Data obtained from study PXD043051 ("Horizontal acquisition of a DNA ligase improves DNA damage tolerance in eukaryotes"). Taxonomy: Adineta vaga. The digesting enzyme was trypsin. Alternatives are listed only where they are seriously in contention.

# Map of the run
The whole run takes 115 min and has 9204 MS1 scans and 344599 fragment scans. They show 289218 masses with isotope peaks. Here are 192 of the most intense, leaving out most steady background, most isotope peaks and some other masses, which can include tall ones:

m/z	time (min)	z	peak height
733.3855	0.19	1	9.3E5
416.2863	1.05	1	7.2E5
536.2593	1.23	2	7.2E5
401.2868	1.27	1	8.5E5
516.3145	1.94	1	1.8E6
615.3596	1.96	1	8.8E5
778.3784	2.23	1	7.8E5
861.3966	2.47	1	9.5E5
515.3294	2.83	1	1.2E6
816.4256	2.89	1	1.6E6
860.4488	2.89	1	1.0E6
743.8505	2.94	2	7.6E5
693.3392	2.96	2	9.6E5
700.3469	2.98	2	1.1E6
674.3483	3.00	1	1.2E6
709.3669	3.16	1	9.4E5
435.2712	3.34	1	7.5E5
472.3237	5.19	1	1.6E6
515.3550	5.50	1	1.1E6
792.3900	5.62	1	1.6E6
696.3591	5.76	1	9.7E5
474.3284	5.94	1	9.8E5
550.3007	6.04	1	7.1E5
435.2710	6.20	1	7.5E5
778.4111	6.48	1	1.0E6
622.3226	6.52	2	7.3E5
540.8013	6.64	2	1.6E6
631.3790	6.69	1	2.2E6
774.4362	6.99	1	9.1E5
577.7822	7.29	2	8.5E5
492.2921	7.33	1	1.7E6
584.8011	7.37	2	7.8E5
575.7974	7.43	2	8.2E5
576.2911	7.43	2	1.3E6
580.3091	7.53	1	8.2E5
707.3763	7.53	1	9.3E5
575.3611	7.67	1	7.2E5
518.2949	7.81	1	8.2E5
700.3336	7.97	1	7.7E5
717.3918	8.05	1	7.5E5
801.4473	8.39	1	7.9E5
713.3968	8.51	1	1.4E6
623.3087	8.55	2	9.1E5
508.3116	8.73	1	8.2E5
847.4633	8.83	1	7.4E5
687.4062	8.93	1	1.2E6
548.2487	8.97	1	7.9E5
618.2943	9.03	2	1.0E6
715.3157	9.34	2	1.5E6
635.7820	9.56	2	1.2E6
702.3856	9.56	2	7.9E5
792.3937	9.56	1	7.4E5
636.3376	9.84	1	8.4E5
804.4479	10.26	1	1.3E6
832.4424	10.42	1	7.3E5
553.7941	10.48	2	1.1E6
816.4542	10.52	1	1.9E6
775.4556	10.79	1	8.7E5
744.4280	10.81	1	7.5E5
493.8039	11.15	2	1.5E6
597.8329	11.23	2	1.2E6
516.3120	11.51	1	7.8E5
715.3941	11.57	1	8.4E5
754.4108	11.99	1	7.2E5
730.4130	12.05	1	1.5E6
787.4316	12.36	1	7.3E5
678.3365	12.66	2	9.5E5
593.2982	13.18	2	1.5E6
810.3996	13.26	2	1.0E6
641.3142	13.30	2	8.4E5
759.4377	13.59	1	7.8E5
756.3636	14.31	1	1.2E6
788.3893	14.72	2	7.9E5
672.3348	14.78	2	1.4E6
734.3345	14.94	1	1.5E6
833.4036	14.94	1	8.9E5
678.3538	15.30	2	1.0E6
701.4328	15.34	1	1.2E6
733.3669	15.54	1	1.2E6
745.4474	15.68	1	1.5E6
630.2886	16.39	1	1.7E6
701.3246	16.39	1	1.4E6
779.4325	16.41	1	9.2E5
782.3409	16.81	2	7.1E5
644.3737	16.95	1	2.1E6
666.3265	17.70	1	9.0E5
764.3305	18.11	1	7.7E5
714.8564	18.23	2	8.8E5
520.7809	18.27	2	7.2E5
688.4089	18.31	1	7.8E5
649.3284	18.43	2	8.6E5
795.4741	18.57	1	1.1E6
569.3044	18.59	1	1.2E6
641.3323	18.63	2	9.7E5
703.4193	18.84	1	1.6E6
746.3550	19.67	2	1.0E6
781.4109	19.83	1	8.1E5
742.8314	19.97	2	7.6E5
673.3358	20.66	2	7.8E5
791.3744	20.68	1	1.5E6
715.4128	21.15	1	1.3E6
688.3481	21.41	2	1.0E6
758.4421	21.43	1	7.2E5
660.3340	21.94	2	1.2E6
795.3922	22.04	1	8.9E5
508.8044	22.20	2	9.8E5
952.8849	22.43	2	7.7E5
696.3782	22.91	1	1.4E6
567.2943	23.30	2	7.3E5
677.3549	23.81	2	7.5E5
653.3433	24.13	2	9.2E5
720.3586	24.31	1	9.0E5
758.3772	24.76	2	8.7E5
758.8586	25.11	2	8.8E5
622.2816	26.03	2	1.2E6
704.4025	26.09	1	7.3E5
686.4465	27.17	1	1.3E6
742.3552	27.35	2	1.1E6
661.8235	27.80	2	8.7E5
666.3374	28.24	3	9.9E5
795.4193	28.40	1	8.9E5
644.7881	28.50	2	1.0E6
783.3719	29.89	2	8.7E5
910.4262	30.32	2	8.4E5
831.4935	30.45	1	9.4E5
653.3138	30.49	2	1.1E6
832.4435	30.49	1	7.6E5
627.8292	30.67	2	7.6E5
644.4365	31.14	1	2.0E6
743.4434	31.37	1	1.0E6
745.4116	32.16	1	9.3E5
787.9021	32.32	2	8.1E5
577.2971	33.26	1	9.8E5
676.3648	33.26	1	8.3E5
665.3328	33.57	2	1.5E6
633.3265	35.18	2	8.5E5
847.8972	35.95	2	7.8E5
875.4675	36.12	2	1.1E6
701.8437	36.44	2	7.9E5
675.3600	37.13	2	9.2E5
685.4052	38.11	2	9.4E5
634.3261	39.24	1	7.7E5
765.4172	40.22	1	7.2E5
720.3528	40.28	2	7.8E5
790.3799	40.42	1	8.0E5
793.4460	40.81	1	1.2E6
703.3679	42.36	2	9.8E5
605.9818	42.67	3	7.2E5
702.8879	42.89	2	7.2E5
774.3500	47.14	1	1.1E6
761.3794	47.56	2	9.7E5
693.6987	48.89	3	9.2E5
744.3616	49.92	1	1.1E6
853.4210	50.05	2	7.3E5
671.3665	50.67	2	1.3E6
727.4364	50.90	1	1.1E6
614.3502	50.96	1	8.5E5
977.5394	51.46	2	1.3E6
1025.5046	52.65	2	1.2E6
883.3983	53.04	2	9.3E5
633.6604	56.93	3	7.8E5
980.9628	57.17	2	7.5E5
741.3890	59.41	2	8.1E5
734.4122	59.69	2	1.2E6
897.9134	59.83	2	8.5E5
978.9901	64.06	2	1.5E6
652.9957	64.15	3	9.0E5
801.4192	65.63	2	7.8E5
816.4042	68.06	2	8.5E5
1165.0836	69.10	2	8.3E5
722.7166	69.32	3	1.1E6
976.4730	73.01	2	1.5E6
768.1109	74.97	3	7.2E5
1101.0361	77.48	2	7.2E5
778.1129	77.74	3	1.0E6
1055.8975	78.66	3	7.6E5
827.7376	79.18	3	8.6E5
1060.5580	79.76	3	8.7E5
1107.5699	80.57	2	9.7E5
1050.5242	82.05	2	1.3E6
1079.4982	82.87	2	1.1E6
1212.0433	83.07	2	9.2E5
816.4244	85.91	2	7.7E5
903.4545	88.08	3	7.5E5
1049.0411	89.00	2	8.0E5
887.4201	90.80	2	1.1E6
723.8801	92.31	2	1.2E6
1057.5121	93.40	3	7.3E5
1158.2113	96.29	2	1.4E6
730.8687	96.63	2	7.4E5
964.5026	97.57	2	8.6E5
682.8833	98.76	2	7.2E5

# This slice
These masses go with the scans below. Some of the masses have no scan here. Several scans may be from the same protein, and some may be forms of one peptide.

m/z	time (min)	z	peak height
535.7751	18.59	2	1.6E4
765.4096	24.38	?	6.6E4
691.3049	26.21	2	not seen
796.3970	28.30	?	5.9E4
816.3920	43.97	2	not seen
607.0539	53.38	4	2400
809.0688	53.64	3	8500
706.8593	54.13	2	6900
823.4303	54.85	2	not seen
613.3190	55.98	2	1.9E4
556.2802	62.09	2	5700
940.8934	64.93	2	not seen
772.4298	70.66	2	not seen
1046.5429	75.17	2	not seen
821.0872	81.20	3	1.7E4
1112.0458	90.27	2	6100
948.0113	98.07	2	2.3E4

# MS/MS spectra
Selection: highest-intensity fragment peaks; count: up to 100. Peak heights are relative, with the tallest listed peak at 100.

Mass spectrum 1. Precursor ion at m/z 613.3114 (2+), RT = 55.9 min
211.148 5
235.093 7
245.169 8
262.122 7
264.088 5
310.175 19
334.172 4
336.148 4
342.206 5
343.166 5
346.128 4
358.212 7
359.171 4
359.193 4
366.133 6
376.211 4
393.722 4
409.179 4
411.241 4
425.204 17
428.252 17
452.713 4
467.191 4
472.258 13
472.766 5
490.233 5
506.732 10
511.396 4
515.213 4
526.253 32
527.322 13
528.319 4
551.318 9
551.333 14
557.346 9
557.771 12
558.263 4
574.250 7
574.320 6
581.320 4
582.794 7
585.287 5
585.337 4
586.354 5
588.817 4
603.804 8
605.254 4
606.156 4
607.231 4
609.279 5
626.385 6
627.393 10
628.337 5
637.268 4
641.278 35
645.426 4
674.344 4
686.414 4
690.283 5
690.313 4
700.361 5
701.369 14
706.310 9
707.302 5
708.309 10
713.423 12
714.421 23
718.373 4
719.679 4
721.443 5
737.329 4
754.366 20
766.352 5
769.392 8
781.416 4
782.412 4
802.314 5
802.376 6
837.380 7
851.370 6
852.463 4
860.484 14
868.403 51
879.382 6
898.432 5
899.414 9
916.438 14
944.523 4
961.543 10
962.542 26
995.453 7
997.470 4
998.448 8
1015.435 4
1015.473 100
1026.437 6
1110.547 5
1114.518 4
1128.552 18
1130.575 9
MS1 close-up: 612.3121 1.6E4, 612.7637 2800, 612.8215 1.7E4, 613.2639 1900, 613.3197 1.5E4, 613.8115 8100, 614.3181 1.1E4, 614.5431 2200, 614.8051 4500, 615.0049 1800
Candidate: PIFNLDTDYK (99%)
Fragment ions: {"y2": 310.175, "y3": 425.204, "y4": 526.253, "y5": 641.278, "y6": 754.366, "y7": 868.403, "y8": 1015.473, "y9": 1128.552, "b2": 211.148, "b3": 358.212, "b4": 472.258, "b5": 585.337, "b6": 700.361, "b8": 916.438, "y6-NH3": 737.329, "y7-NH3": 851.370, "y8-H2O": 997.470, "y8-NH3": 998.448, "y9-H2O": 1110.547, "b8-H2O": 898.432, "b8-NH3": 899.414, "a5": 557.346}

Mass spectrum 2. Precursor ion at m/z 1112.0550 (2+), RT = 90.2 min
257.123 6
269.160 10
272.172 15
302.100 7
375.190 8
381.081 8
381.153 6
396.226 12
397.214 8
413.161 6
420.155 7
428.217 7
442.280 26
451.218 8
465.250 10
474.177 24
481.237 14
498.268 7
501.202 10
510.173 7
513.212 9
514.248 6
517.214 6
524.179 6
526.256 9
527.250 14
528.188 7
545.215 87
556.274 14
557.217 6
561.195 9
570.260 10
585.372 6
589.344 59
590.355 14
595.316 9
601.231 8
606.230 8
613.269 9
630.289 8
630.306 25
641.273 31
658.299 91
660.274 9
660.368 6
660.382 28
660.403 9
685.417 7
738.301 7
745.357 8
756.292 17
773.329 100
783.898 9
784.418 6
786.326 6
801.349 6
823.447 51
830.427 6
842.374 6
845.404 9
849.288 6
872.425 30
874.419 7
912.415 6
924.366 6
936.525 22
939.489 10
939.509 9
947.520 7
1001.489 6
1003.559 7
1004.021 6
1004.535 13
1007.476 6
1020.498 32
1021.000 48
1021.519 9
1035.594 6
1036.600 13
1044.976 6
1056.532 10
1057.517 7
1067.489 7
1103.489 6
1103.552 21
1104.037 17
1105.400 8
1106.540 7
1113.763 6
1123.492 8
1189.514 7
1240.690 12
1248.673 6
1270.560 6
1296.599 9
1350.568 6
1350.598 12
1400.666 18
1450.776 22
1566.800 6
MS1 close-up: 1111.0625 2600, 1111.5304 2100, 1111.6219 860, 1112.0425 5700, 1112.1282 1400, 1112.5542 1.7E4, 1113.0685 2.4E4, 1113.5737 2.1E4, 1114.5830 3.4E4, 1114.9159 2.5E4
Candidate: GC(+57.02)QQAIDPNGFVIYAFGLPR (50%); alternatively GC(+57.02)QQAIDPNGFVLYAFGLPR (50%)
The sequence fits with Ile and with Leu.
Fragment ions (best match): {"y2": 272.172, "y4": 442.280, "y5": 589.344, "y6": 660.382, "y7": 823.447, "y8": 936.525, "y9": 1035.594, "y13": 1450.776, "y17^2": 939.509, "b4": 474.177, "b5": 545.215, "b6": 658.299, "b7": 773.329, "b13": 1400.666, "b5-NH3": 528.188, "b6-NH3": 641.273, "b7-NH3": 756.292, "b12-NH3": 1270.560, "a6": 630.306, "precursor-NH3^2": 1103.552, "int QQ": 257.123, "int QAID": 428.217}

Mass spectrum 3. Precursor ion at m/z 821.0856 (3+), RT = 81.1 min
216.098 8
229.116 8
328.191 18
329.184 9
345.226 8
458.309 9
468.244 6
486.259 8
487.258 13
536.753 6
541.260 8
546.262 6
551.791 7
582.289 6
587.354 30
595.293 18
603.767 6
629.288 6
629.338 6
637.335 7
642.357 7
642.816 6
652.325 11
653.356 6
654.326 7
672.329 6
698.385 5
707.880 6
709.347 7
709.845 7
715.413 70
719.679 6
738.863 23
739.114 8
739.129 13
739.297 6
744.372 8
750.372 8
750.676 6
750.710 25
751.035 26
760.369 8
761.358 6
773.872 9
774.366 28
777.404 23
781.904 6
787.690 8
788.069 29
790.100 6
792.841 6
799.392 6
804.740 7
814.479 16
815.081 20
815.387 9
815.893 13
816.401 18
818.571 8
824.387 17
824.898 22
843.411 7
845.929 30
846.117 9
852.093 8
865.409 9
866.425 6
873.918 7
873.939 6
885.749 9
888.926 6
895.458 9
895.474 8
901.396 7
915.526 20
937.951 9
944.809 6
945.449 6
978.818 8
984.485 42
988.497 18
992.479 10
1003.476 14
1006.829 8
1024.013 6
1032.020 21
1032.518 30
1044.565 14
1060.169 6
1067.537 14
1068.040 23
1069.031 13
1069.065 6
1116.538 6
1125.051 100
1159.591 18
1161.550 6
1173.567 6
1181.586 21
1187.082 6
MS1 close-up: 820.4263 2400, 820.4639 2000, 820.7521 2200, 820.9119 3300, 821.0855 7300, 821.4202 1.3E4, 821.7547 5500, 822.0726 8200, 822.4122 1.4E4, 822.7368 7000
Candidate: no peptide assigned

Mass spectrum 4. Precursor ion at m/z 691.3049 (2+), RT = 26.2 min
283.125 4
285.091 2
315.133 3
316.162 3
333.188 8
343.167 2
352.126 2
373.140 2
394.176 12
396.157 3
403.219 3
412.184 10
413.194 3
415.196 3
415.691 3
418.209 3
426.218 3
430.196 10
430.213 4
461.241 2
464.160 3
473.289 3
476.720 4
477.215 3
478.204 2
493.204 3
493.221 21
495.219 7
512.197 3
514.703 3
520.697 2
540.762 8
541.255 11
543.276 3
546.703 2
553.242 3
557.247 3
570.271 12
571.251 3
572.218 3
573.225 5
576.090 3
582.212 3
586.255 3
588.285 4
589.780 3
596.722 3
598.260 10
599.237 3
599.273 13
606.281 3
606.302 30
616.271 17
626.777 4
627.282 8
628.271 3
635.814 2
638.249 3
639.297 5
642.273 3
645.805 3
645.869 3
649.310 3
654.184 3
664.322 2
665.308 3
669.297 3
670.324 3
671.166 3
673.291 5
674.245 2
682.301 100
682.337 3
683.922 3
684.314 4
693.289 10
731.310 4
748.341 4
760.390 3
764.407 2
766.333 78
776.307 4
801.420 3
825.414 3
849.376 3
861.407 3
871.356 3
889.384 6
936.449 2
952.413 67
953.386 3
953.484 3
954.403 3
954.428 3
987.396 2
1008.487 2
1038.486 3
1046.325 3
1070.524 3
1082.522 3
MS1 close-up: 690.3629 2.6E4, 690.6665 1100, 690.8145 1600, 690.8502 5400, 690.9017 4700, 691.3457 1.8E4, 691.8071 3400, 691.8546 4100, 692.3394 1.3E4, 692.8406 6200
Candidate: EGDKWC(+57.02)LC(+57.02)ASR (99%)
Fragment ions: {"y3": 333.188, "y4": 493.221, "y5": 606.302, "y6": 766.333, "y7": 952.413, "y8^2": 540.762, "y9^2": 598.260, "y10^2": 626.777, "b4": 430.196, "b5": 616.271, "b6": 776.307, "b7": 889.384, "y3-NH3": 316.162, "y5-H2O": 588.285, "b4-H2O": 412.184, "b5-NH3": 599.237, "precursor-H2O^2": 682.301}

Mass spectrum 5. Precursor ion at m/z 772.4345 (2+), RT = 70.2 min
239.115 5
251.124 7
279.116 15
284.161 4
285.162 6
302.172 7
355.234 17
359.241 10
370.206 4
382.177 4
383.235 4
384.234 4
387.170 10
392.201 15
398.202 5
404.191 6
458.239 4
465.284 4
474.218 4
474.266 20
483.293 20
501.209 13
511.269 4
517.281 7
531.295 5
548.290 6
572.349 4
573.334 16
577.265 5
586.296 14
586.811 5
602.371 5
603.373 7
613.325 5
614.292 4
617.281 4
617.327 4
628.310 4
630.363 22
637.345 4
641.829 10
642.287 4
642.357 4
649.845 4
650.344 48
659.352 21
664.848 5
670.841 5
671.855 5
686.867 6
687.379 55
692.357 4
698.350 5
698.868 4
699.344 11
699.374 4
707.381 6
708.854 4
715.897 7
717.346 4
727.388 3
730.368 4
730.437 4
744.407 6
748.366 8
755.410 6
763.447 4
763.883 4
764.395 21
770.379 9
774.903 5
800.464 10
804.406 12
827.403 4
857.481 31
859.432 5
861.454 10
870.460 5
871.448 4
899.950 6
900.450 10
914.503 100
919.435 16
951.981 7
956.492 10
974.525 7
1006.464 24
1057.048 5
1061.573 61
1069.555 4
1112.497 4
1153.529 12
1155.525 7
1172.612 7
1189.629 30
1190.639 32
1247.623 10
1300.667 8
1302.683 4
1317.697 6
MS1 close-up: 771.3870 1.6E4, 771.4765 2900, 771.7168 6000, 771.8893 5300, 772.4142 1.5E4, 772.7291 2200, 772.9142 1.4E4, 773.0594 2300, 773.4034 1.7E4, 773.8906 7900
Candidate: ILQQFGGINVDALR (99%)
Fragment ions: {"y3": 359.241, "y4": 474.266, "y5": 573.334, "y7": 800.464, "y9": 914.503, "y10": 1061.573, "y10^2": 531.295, "y11": 1189.629, "y12": 1317.697, "y12^2": 659.352, "y13^2": 715.897, "b3": 355.234, "b4": 483.293, "b5": 630.363, "b6": 687.379, "b7": 744.407, "b8": 857.481, "y11-NH3": 1172.612, "y11-NH3^2": 586.811, "y12-NH3": 1300.667, "y12-H2O^2": 650.344, "y13-NH3^2": 707.381, "b4-H2O": 465.284, "b5-NH3": 613.325, "b7-NH3": 727.388, "a5": 602.371, "int LQQ": 370.206, "int QQF": 404.191, "int LQQF": 517.281, "y11 isotope": 1190.639}

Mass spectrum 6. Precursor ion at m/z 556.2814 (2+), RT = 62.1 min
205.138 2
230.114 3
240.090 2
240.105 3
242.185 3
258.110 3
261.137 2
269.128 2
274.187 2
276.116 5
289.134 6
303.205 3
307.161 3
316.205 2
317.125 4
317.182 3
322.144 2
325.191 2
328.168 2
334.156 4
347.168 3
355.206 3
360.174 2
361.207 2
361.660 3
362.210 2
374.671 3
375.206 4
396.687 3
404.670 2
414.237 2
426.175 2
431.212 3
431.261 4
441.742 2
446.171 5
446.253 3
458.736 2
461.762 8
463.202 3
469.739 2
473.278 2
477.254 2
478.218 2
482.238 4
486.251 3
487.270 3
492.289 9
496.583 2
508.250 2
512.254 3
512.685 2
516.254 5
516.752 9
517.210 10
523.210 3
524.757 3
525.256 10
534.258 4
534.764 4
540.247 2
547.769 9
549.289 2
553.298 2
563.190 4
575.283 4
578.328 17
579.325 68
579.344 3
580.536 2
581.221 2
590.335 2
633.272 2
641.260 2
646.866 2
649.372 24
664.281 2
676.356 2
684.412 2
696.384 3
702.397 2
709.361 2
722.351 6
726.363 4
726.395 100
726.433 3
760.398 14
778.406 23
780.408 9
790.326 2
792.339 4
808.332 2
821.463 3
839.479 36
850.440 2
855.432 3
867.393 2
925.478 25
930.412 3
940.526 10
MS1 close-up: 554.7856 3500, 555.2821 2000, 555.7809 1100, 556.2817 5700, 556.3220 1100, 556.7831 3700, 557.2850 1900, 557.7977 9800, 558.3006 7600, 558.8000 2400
Candidate: WFEAFQVGK (99%)
Fragment ions: {"y3": 303.205, "y4": 431.261, "y5": 578.328, "y6": 649.372, "y6^2": 325.191, "y7": 778.406, "y8": 925.478, "b2": 334.156, "b3": 463.202, "y4-NH3": 414.237, "y7-H2O": 760.398, "b6-NH3": 792.339, "precursor-NH3^2": 547.769, "int FQV": 375.206}

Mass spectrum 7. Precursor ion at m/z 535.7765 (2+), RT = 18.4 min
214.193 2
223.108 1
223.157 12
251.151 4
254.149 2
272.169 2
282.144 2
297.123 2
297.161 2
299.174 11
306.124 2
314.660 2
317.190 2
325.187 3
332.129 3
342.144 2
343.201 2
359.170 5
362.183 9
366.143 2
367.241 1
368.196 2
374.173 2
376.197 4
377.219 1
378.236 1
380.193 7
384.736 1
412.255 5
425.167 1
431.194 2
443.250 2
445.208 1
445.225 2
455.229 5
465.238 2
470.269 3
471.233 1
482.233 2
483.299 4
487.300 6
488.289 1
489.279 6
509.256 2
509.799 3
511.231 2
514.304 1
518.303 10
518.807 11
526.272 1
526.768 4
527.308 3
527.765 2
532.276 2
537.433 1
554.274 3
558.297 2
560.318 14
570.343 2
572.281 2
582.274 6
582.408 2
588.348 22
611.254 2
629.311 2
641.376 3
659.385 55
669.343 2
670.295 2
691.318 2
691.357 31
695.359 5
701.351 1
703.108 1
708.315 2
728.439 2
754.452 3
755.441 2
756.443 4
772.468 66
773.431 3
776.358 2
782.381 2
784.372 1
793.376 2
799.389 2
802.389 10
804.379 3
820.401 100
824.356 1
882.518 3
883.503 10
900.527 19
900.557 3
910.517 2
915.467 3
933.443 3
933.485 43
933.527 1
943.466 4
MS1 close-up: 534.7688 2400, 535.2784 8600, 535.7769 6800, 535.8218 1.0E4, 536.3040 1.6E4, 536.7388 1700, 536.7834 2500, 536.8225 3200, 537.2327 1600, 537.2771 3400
Candidate: none found

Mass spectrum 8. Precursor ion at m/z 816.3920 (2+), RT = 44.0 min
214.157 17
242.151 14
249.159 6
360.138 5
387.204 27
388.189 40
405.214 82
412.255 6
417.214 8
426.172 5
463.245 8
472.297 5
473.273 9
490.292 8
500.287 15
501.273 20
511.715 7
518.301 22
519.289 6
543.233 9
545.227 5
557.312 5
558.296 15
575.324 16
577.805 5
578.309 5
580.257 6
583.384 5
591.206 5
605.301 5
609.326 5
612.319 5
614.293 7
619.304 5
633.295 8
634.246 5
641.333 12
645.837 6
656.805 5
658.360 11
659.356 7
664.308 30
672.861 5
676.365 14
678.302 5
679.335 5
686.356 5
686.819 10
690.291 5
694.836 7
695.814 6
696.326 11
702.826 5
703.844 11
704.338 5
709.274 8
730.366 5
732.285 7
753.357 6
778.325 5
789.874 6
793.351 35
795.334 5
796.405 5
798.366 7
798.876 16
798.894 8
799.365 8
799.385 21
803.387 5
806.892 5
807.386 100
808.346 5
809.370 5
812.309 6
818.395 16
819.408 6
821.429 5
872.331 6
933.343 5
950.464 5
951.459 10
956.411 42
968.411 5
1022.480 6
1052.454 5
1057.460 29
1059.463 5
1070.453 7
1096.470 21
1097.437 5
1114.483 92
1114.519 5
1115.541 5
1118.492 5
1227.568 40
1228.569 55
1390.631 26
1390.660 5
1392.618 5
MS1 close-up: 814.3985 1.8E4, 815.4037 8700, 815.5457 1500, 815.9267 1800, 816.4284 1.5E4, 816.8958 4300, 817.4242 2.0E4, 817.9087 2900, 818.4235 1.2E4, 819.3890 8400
Candidate: QLYLGTYESNNMAK (99%)
Fragment ions: {"y6": 664.308, "y7": 793.351, "y8": 956.411, "y9": 1057.460, "y10": 1114.483, "y11": 1227.568, "y11^2": 614.293, "y12": 1390.631, "y12^2": 695.814, "b2": 242.151, "b3": 405.214, "b4": 518.301, "b5": 575.324, "b6": 676.365, "y10-H2O": 1096.470, "y12-H2O^2": 686.819, "b3-H2O": 387.204, "b3-NH3": 388.189, "b4-H2O": 500.287, "b4-NH3": 501.273, "b5-H2O": 557.312, "b5-NH3": 558.296, "b6-H2O": 658.360, "b7-H2O": 821.429, "b8-H2O": 950.464, "b8-NH3": 951.459, "a2": 214.157, "precursor-H2O^2": 807.386, "y11 isotope": 1228.569}

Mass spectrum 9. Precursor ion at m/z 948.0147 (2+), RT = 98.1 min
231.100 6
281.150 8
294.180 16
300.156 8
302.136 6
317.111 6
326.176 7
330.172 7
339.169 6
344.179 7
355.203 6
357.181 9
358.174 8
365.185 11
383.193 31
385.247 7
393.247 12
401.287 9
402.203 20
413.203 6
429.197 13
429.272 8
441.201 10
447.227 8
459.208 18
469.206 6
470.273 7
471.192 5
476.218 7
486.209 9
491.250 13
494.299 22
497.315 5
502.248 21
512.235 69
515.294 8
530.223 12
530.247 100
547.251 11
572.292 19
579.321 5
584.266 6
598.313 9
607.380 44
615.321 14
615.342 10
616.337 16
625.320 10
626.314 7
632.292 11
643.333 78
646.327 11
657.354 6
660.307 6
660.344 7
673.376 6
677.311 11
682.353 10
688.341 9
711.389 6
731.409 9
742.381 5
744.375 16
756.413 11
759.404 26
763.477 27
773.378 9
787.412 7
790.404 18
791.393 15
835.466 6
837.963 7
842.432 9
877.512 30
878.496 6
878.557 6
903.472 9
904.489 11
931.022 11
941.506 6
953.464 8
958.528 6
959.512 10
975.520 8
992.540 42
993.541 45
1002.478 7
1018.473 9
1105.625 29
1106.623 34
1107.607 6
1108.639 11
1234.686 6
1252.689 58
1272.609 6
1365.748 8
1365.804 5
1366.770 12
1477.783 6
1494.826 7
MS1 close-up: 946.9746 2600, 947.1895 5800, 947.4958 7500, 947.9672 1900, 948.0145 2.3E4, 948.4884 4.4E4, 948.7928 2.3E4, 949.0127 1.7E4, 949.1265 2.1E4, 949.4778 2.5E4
Candidate: ADLTEIFLDNGVLTVFK (99%)
Fragment ions: {"y2": 294.180, "y3": 393.247, "y4": 494.299, "y5": 607.380, "y7": 763.477, "y8": 877.512, "y9": 992.540, "y10": 1105.625, "y11": 1252.689, "y12": 1365.804, "y13": 1494.826, "b3": 300.156, "b5": 530.247, "b6": 643.333, "b7": 790.404, "b8": 903.472, "y9-NH3": 975.520, "y11-H2O": 1234.686, "y13-NH3": 1477.783, "b4-H2O": 383.193, "b5-H2O": 512.235, "b6-H2O": 625.320, "a5": 502.248, "int TE": 231.100, "int LTE": 344.179, "int DLTE": 459.208, "int TEIF": 491.250, "y9 isotope": 993.541, "y10 isotope": 1106.623}

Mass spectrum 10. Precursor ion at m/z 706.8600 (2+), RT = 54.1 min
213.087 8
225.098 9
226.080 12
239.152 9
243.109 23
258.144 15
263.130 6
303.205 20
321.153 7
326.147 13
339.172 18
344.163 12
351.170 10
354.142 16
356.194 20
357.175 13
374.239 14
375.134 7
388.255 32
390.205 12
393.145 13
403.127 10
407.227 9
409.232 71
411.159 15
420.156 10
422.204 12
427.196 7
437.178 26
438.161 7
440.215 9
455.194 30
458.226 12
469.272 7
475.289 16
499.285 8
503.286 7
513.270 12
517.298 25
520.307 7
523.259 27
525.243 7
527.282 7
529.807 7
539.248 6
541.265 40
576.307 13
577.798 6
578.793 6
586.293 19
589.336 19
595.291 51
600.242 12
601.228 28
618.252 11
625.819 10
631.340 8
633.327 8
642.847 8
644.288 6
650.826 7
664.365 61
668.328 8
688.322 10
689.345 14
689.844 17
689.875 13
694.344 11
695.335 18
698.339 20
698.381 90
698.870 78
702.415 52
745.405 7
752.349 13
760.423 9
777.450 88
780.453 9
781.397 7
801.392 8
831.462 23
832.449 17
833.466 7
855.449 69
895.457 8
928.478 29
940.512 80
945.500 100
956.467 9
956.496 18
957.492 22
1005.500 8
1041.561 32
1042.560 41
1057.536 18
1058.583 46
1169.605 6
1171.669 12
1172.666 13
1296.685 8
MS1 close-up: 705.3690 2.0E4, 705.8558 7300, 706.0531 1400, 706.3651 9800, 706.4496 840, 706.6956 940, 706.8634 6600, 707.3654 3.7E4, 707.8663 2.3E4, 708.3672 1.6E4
Candidate: ENQTYLFELQK (99%)
Fragment ions: {"y3": 388.255, "y4": 517.298, "y5": 664.365, "y6": 777.450, "y7": 940.512, "y8": 1041.561, "y2-NH3": 258.144, "y4-H2O": 499.285, "y6-NH3": 760.423, "y9-H2O^2": 576.307, "y10-H2O^2": 633.327, "b2-H2O": 226.080, "b3-H2O": 354.142, "b5-H2O": 618.252, "precursor-NH3^2": 698.339, "int LFEL": 503.286, "y8 isotope": 1042.560}

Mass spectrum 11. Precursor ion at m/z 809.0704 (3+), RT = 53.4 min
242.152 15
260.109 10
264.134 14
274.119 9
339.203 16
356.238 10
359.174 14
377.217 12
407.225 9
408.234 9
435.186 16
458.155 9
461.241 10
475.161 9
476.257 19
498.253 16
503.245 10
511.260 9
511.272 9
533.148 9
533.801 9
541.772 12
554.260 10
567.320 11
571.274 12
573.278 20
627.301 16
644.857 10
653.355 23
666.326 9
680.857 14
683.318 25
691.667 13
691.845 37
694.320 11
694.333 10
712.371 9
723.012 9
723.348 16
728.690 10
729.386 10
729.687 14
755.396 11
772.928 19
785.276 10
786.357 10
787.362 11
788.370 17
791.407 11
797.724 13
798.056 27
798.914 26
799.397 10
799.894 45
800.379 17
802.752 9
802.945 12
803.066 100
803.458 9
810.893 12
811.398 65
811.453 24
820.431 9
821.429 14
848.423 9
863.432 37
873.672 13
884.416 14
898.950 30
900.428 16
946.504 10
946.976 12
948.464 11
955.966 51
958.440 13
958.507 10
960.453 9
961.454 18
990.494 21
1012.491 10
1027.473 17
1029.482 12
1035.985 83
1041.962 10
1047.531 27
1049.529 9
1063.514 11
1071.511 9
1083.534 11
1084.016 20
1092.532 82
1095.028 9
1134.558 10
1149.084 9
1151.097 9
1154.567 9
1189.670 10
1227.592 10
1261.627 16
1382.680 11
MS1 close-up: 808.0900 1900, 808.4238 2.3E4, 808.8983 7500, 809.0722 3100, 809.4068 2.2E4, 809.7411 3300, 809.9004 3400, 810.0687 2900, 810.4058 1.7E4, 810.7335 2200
Candidate: QILC(+57.02)NAEAIGTLEQEKEHWR (99%)
Fragment ions: {"y3": 498.253, "y4": 627.301, "y5": 755.396, "y7": 1012.491, "y8^2": 571.274, "y13^2": 798.914, "y14^2": 863.432, "y15^2": 898.950, "y16^2": 955.966, "y17^2": 1035.985, "y18^2": 1092.532, "y18^3": 728.690, "y19^2": 1149.084, "b2": 242.152, "b8": 900.428, "y16-H2O^2": 946.976, "y17-NH3^2": 1027.473, "y18-H2O^2": 1083.534, "y18-NH3^2": 1084.016, "b6-NH3": 683.318, "b11-NH3": 1154.567, "precursor-H2O^3": 803.066, "int C(+57.02)NAE": 475.161}

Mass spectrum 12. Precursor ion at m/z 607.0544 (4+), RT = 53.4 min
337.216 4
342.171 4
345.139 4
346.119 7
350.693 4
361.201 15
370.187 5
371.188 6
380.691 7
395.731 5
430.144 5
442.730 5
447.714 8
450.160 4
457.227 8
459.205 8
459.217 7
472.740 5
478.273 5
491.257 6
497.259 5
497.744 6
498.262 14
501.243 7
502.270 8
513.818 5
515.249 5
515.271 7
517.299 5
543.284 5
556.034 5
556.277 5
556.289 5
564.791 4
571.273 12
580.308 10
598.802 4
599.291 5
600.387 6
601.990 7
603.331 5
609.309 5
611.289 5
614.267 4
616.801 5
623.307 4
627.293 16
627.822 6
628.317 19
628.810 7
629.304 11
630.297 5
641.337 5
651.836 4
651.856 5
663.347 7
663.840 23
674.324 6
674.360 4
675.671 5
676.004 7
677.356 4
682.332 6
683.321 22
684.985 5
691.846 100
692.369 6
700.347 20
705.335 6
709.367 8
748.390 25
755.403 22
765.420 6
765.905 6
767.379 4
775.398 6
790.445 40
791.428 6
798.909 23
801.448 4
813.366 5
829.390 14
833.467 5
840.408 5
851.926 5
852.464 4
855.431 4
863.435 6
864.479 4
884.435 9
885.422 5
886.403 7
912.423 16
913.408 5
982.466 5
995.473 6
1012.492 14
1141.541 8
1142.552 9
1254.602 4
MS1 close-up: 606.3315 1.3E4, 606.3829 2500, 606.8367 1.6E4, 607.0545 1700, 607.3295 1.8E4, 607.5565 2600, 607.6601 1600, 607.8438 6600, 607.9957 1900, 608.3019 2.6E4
The same neutral mass as scan 11, in a different charge state and at about the same time. Shared peaks include scan 11's y3, y4, y5, y7, y8^2, y13^2 and y14^2.
Candidate: QILC(+57.02)NAEAIGTLEQEKEHWR (99%)
Fragment ions: {"y2": 361.201, "y3": 498.262, "y4": 627.293, "y5": 755.403, "y6": 884.435, "y6^2": 442.730, "y7": 1012.492, "y8": 1141.541, "y8^2": 571.273, "y9": 1254.602, "y9^2": 627.822, "y13^2": 798.909, "y14^2": 863.435, "b4": 515.271, "b5": 629.304, "b6": 700.347, "b7": 829.390, "y7-NH3": 995.473, "y7-H2O^2": 497.744, "b4-H2O": 497.259, "b5-H2O": 611.289, "b6-H2O": 682.332, "b6-NH3": 683.321, "int C(+57.02)NA": 346.119, "int LC(+57.02)NA": 459.205, "int EQEK": 515.249, "y8 isotope": 1142.552}

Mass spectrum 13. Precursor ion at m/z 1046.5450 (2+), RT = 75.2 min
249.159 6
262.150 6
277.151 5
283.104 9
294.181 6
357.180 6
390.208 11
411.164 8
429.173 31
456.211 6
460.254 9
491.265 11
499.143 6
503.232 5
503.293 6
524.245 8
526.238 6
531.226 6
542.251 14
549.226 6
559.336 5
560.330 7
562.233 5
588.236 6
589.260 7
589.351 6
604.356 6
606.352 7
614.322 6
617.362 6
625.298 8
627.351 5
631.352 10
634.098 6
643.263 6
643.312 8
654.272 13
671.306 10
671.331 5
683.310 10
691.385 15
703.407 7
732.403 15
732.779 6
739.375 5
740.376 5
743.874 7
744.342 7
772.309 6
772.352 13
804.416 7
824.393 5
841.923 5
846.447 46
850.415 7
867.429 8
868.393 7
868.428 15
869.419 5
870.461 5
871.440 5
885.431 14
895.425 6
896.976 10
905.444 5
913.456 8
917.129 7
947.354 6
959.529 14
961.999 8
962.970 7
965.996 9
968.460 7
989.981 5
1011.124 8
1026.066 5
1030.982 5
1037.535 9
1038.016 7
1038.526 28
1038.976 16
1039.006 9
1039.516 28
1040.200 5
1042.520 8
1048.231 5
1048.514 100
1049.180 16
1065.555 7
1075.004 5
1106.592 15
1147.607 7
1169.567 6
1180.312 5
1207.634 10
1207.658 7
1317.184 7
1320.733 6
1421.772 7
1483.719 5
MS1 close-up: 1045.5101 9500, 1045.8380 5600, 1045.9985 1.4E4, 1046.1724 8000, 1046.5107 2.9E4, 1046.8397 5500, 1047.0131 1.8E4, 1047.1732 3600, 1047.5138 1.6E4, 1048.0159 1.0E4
Candidate: NGQEIETLTFLNTQLQSR (99%)
Fragment ions: {"y2": 262.150, "y3": 390.208, "y4": 503.293, "y5": 631.352, "y6": 732.403, "y7": 846.447, "y8": 959.529, "y9": 1106.592, "y10": 1207.634, "y11": 1320.733, "y12": 1421.772, "y15^2": 896.976, "b4": 429.173, "b5": 542.251, "b6": 671.306, "b7": 772.352, "b8": 885.431, "y5-NH3": 614.322, "b3-NH3": 283.104, "b4-H2O": 411.164, "b5-H2O": 524.245, "b6-NH3": 654.272, "b8-H2O": 867.429, "b8-NH3": 868.393, "b9-H2O": 968.460, "precursor-H2O^2": 1037.535, "precursor-NH3^2": 1038.016}

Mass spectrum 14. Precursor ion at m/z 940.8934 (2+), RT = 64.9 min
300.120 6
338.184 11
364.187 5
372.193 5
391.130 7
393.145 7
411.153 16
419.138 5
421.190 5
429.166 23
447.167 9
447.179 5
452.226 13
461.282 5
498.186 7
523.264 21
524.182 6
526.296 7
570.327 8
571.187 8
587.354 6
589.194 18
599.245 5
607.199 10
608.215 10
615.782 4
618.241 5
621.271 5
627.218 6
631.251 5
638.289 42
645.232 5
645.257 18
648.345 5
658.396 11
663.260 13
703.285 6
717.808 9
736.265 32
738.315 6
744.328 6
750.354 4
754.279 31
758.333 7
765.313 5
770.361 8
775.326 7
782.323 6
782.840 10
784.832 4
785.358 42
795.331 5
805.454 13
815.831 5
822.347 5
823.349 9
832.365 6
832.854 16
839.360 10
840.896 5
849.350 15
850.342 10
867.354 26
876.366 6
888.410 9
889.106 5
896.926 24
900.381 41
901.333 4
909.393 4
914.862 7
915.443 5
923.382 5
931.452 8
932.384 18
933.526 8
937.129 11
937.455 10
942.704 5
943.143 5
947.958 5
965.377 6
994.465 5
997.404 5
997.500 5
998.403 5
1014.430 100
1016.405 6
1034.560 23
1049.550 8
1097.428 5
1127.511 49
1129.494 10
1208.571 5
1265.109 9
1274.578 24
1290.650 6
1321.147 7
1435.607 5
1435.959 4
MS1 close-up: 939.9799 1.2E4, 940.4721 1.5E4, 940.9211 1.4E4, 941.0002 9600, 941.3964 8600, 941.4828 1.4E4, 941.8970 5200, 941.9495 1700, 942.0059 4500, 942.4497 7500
Candidate: ESTEC(+57.02)FINDFDANYR (99%)
Fragment ions: {"y2": 338.184, "y3": 452.226, "y4": 523.264, "y5": 638.289, "y6": 785.358, "y7": 900.381, "y8": 1014.430, "y9": 1127.511, "y10": 1274.578, "y11^2": 717.808, "y12^2": 782.323, "y13^2": 832.854, "y14^2": 876.366, "b4": 447.167, "b5": 607.199, "b6": 754.279, "b7": 867.354, "y5-NH3": 621.271, "y8-NH3": 997.404, "b3-H2O": 300.120, "b4-H2O": 429.166, "b5-H2O": 589.194, "b6-H2O": 736.265, "b7-H2O": 849.350, "a7": 839.360, "precursor-NH3^2": 932.384, "int TEC(+57.02)": 391.130, "int C(+57.02)FI": 421.190, "y8-NH3 isotope": 998.403}

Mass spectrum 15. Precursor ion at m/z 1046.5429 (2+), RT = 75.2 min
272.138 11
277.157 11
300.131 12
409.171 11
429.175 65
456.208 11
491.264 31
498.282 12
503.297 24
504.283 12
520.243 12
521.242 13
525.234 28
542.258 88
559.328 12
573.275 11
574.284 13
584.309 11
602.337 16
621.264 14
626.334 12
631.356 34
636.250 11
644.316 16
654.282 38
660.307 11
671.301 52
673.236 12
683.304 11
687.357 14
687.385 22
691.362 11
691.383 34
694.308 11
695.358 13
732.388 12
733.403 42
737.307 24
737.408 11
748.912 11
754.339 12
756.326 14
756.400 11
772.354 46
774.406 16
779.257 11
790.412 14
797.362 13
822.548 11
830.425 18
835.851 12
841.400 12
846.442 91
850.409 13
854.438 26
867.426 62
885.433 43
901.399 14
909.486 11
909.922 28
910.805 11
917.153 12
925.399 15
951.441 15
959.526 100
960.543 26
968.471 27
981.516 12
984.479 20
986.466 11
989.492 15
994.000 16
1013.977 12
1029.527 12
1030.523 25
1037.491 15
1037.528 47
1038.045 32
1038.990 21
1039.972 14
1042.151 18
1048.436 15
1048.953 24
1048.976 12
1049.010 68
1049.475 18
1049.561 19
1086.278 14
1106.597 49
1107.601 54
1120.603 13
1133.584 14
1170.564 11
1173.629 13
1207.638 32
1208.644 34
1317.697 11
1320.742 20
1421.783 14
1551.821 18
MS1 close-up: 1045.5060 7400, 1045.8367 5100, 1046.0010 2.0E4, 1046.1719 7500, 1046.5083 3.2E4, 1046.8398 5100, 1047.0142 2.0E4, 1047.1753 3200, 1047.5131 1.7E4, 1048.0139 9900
The same precursor as scan 13 and at about the same time. Recurring here: that scan's y5, y6, y7, y8, y9, y10, y11 and y12.
Candidate: NGQEIETLTFLNTQLQSR (99%)
Fragment ions: {"y4": 503.297, "y5": 631.356, "y6": 732.388, "y7": 846.442, "y8": 959.526, "y9": 1106.597, "y10": 1207.638, "y11": 1320.742, "y12": 1421.783, "b3": 300.131, "b4": 429.175, "b5": 542.258, "b6": 671.301, "b7": 772.354, "b8": 885.433, "b9": 986.466, "b5-NH3": 525.234, "b6-NH3": 654.282, "b7-H2O": 754.339, "b8-H2O": 867.426, "b9-H2O": 968.471, "a3": 272.138, "precursor-H2O^2": 1037.528, "y9 isotope": 1107.601, "y10 isotope": 1208.644}

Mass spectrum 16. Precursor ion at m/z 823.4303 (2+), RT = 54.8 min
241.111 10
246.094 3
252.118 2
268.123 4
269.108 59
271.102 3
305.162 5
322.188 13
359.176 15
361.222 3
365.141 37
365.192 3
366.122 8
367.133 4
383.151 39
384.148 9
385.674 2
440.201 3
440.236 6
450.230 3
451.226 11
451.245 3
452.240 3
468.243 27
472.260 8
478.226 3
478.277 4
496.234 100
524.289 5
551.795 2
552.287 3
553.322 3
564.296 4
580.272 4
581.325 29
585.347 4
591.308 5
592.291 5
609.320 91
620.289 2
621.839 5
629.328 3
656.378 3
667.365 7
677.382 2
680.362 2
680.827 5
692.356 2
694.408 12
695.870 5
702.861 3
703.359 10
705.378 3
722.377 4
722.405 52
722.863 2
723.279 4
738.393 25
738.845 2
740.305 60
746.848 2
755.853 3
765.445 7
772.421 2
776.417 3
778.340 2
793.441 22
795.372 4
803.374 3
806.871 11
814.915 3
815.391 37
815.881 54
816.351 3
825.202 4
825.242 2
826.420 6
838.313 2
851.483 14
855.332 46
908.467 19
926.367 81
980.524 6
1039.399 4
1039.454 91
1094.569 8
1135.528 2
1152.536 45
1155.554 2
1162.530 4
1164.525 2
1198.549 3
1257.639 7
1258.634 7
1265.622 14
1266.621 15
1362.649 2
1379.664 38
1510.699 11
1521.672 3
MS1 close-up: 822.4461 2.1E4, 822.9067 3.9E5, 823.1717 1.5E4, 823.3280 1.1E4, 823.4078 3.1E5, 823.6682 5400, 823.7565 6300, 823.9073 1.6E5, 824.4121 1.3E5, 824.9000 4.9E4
Candidate: GIAFYNELANIHQR (90%)
Fragment ions: {"y3": 440.236, "y4": 553.322, "y5": 667.365, "y6": 738.393, "y7": 851.483, "y8": 980.524, "y9": 1094.569, "y10": 1257.639, "y10^2": 629.328, "y11^2": 702.861, "b5": 552.287, "b7": 795.372, "b8": 908.467, "b7-NH3": 778.340, "a5": 524.289, "precursor-NH3^2": 814.915, "y10 isotope": 1258.634}
Probable second peptide in the scan: HMNLILADC(+57.02)EEFR (2+, m/z 824.39): b2 269.108, y2 322.188, b3 383.151, b4 496.234, y4 580.272, b5 609.320, b6 722.405, y5 740.305, b7 793.441, y6 855.332, y7 926.367, y8 1039.454, y9 1152.536, y10 1265.622, y11 1379.664, y12 1510.699

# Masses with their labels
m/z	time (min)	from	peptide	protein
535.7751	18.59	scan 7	no label	-
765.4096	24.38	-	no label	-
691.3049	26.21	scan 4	EGDKWC(+57.02)LC(+57.02)ASR	TFIIS N-terminal domain-containing protein (A0A814TP37)
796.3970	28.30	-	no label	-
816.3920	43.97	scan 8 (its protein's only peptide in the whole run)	QLYLGTYESNNMAK	Uncharacterized protein (A0A814D199) (rests on one peptide)
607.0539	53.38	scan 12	QILC(+57.02)NAEAIGTLEQEKEHWR	Protein phosphatase 1 regulatory subunit 21 (A0A819JIM7)
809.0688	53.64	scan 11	QILC(+57.02)NAEAIGTLEQEKEHWR	Protein phosphatase 1 regulatory subunit 21 (A0A819JIM7)
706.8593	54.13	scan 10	ENQTYLFELQK	Protein phosphatase 1 regulatory subunit 21 (A0A819JIM7)
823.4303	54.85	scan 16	GIAFYNELANIHQR	Protein phosphatase 1 regulatory subunit 21 (A0A819JIM7)
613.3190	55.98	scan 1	PIFNLDTDYK	TFIIS N-terminal domain-containing protein (A0A814TP37)
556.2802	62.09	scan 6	WFEAFQVGK	TFIIS N-terminal domain-containing protein (A0A814TP37)
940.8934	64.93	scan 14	ESTEC(+57.02)FINDFDANYR	Uncharacterized protein (A0A813UFT2)
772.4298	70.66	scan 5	ILQQFGGINVDALR	TFIIS N-terminal domain-containing protein (A0A814TP37)
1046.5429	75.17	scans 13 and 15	NGQEIETLTFLNTQLQSR	a variant or close relative of Protein phosphatase 1 regulatory subunit 21 (A0A819JIM7)
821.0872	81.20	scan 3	no label	-
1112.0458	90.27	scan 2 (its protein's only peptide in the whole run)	GC(+57.02)QQAIDPNGFVIYAFGLPR (I or L uncertain)	RRM domain-containing protein (A0A815BLG7) (rests on one peptide)
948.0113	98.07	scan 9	ADLTEIFLDNGVLTVFK	TFIIS N-terminal domain-containing protein (A0A814TP37)

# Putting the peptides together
- Scans 1, 4, 5, 6 and 9: 5 peptides of TFIIS N-terminal domain-containing protein (EDS130_LOCUS23299, A0A814TP37, Adineta ricciae). These scans cover residues 391-407, 430-443, 478-487 and 672-691 of its 733 residues.
- Scans 10, 11, 12, 13, 15 and 16: 4 peptides of Protein phosphatase 1 regulatory subunit 21 (OKA104_LOCUS25994, A0A819JIM7, Adineta steineri) or of its close relatives.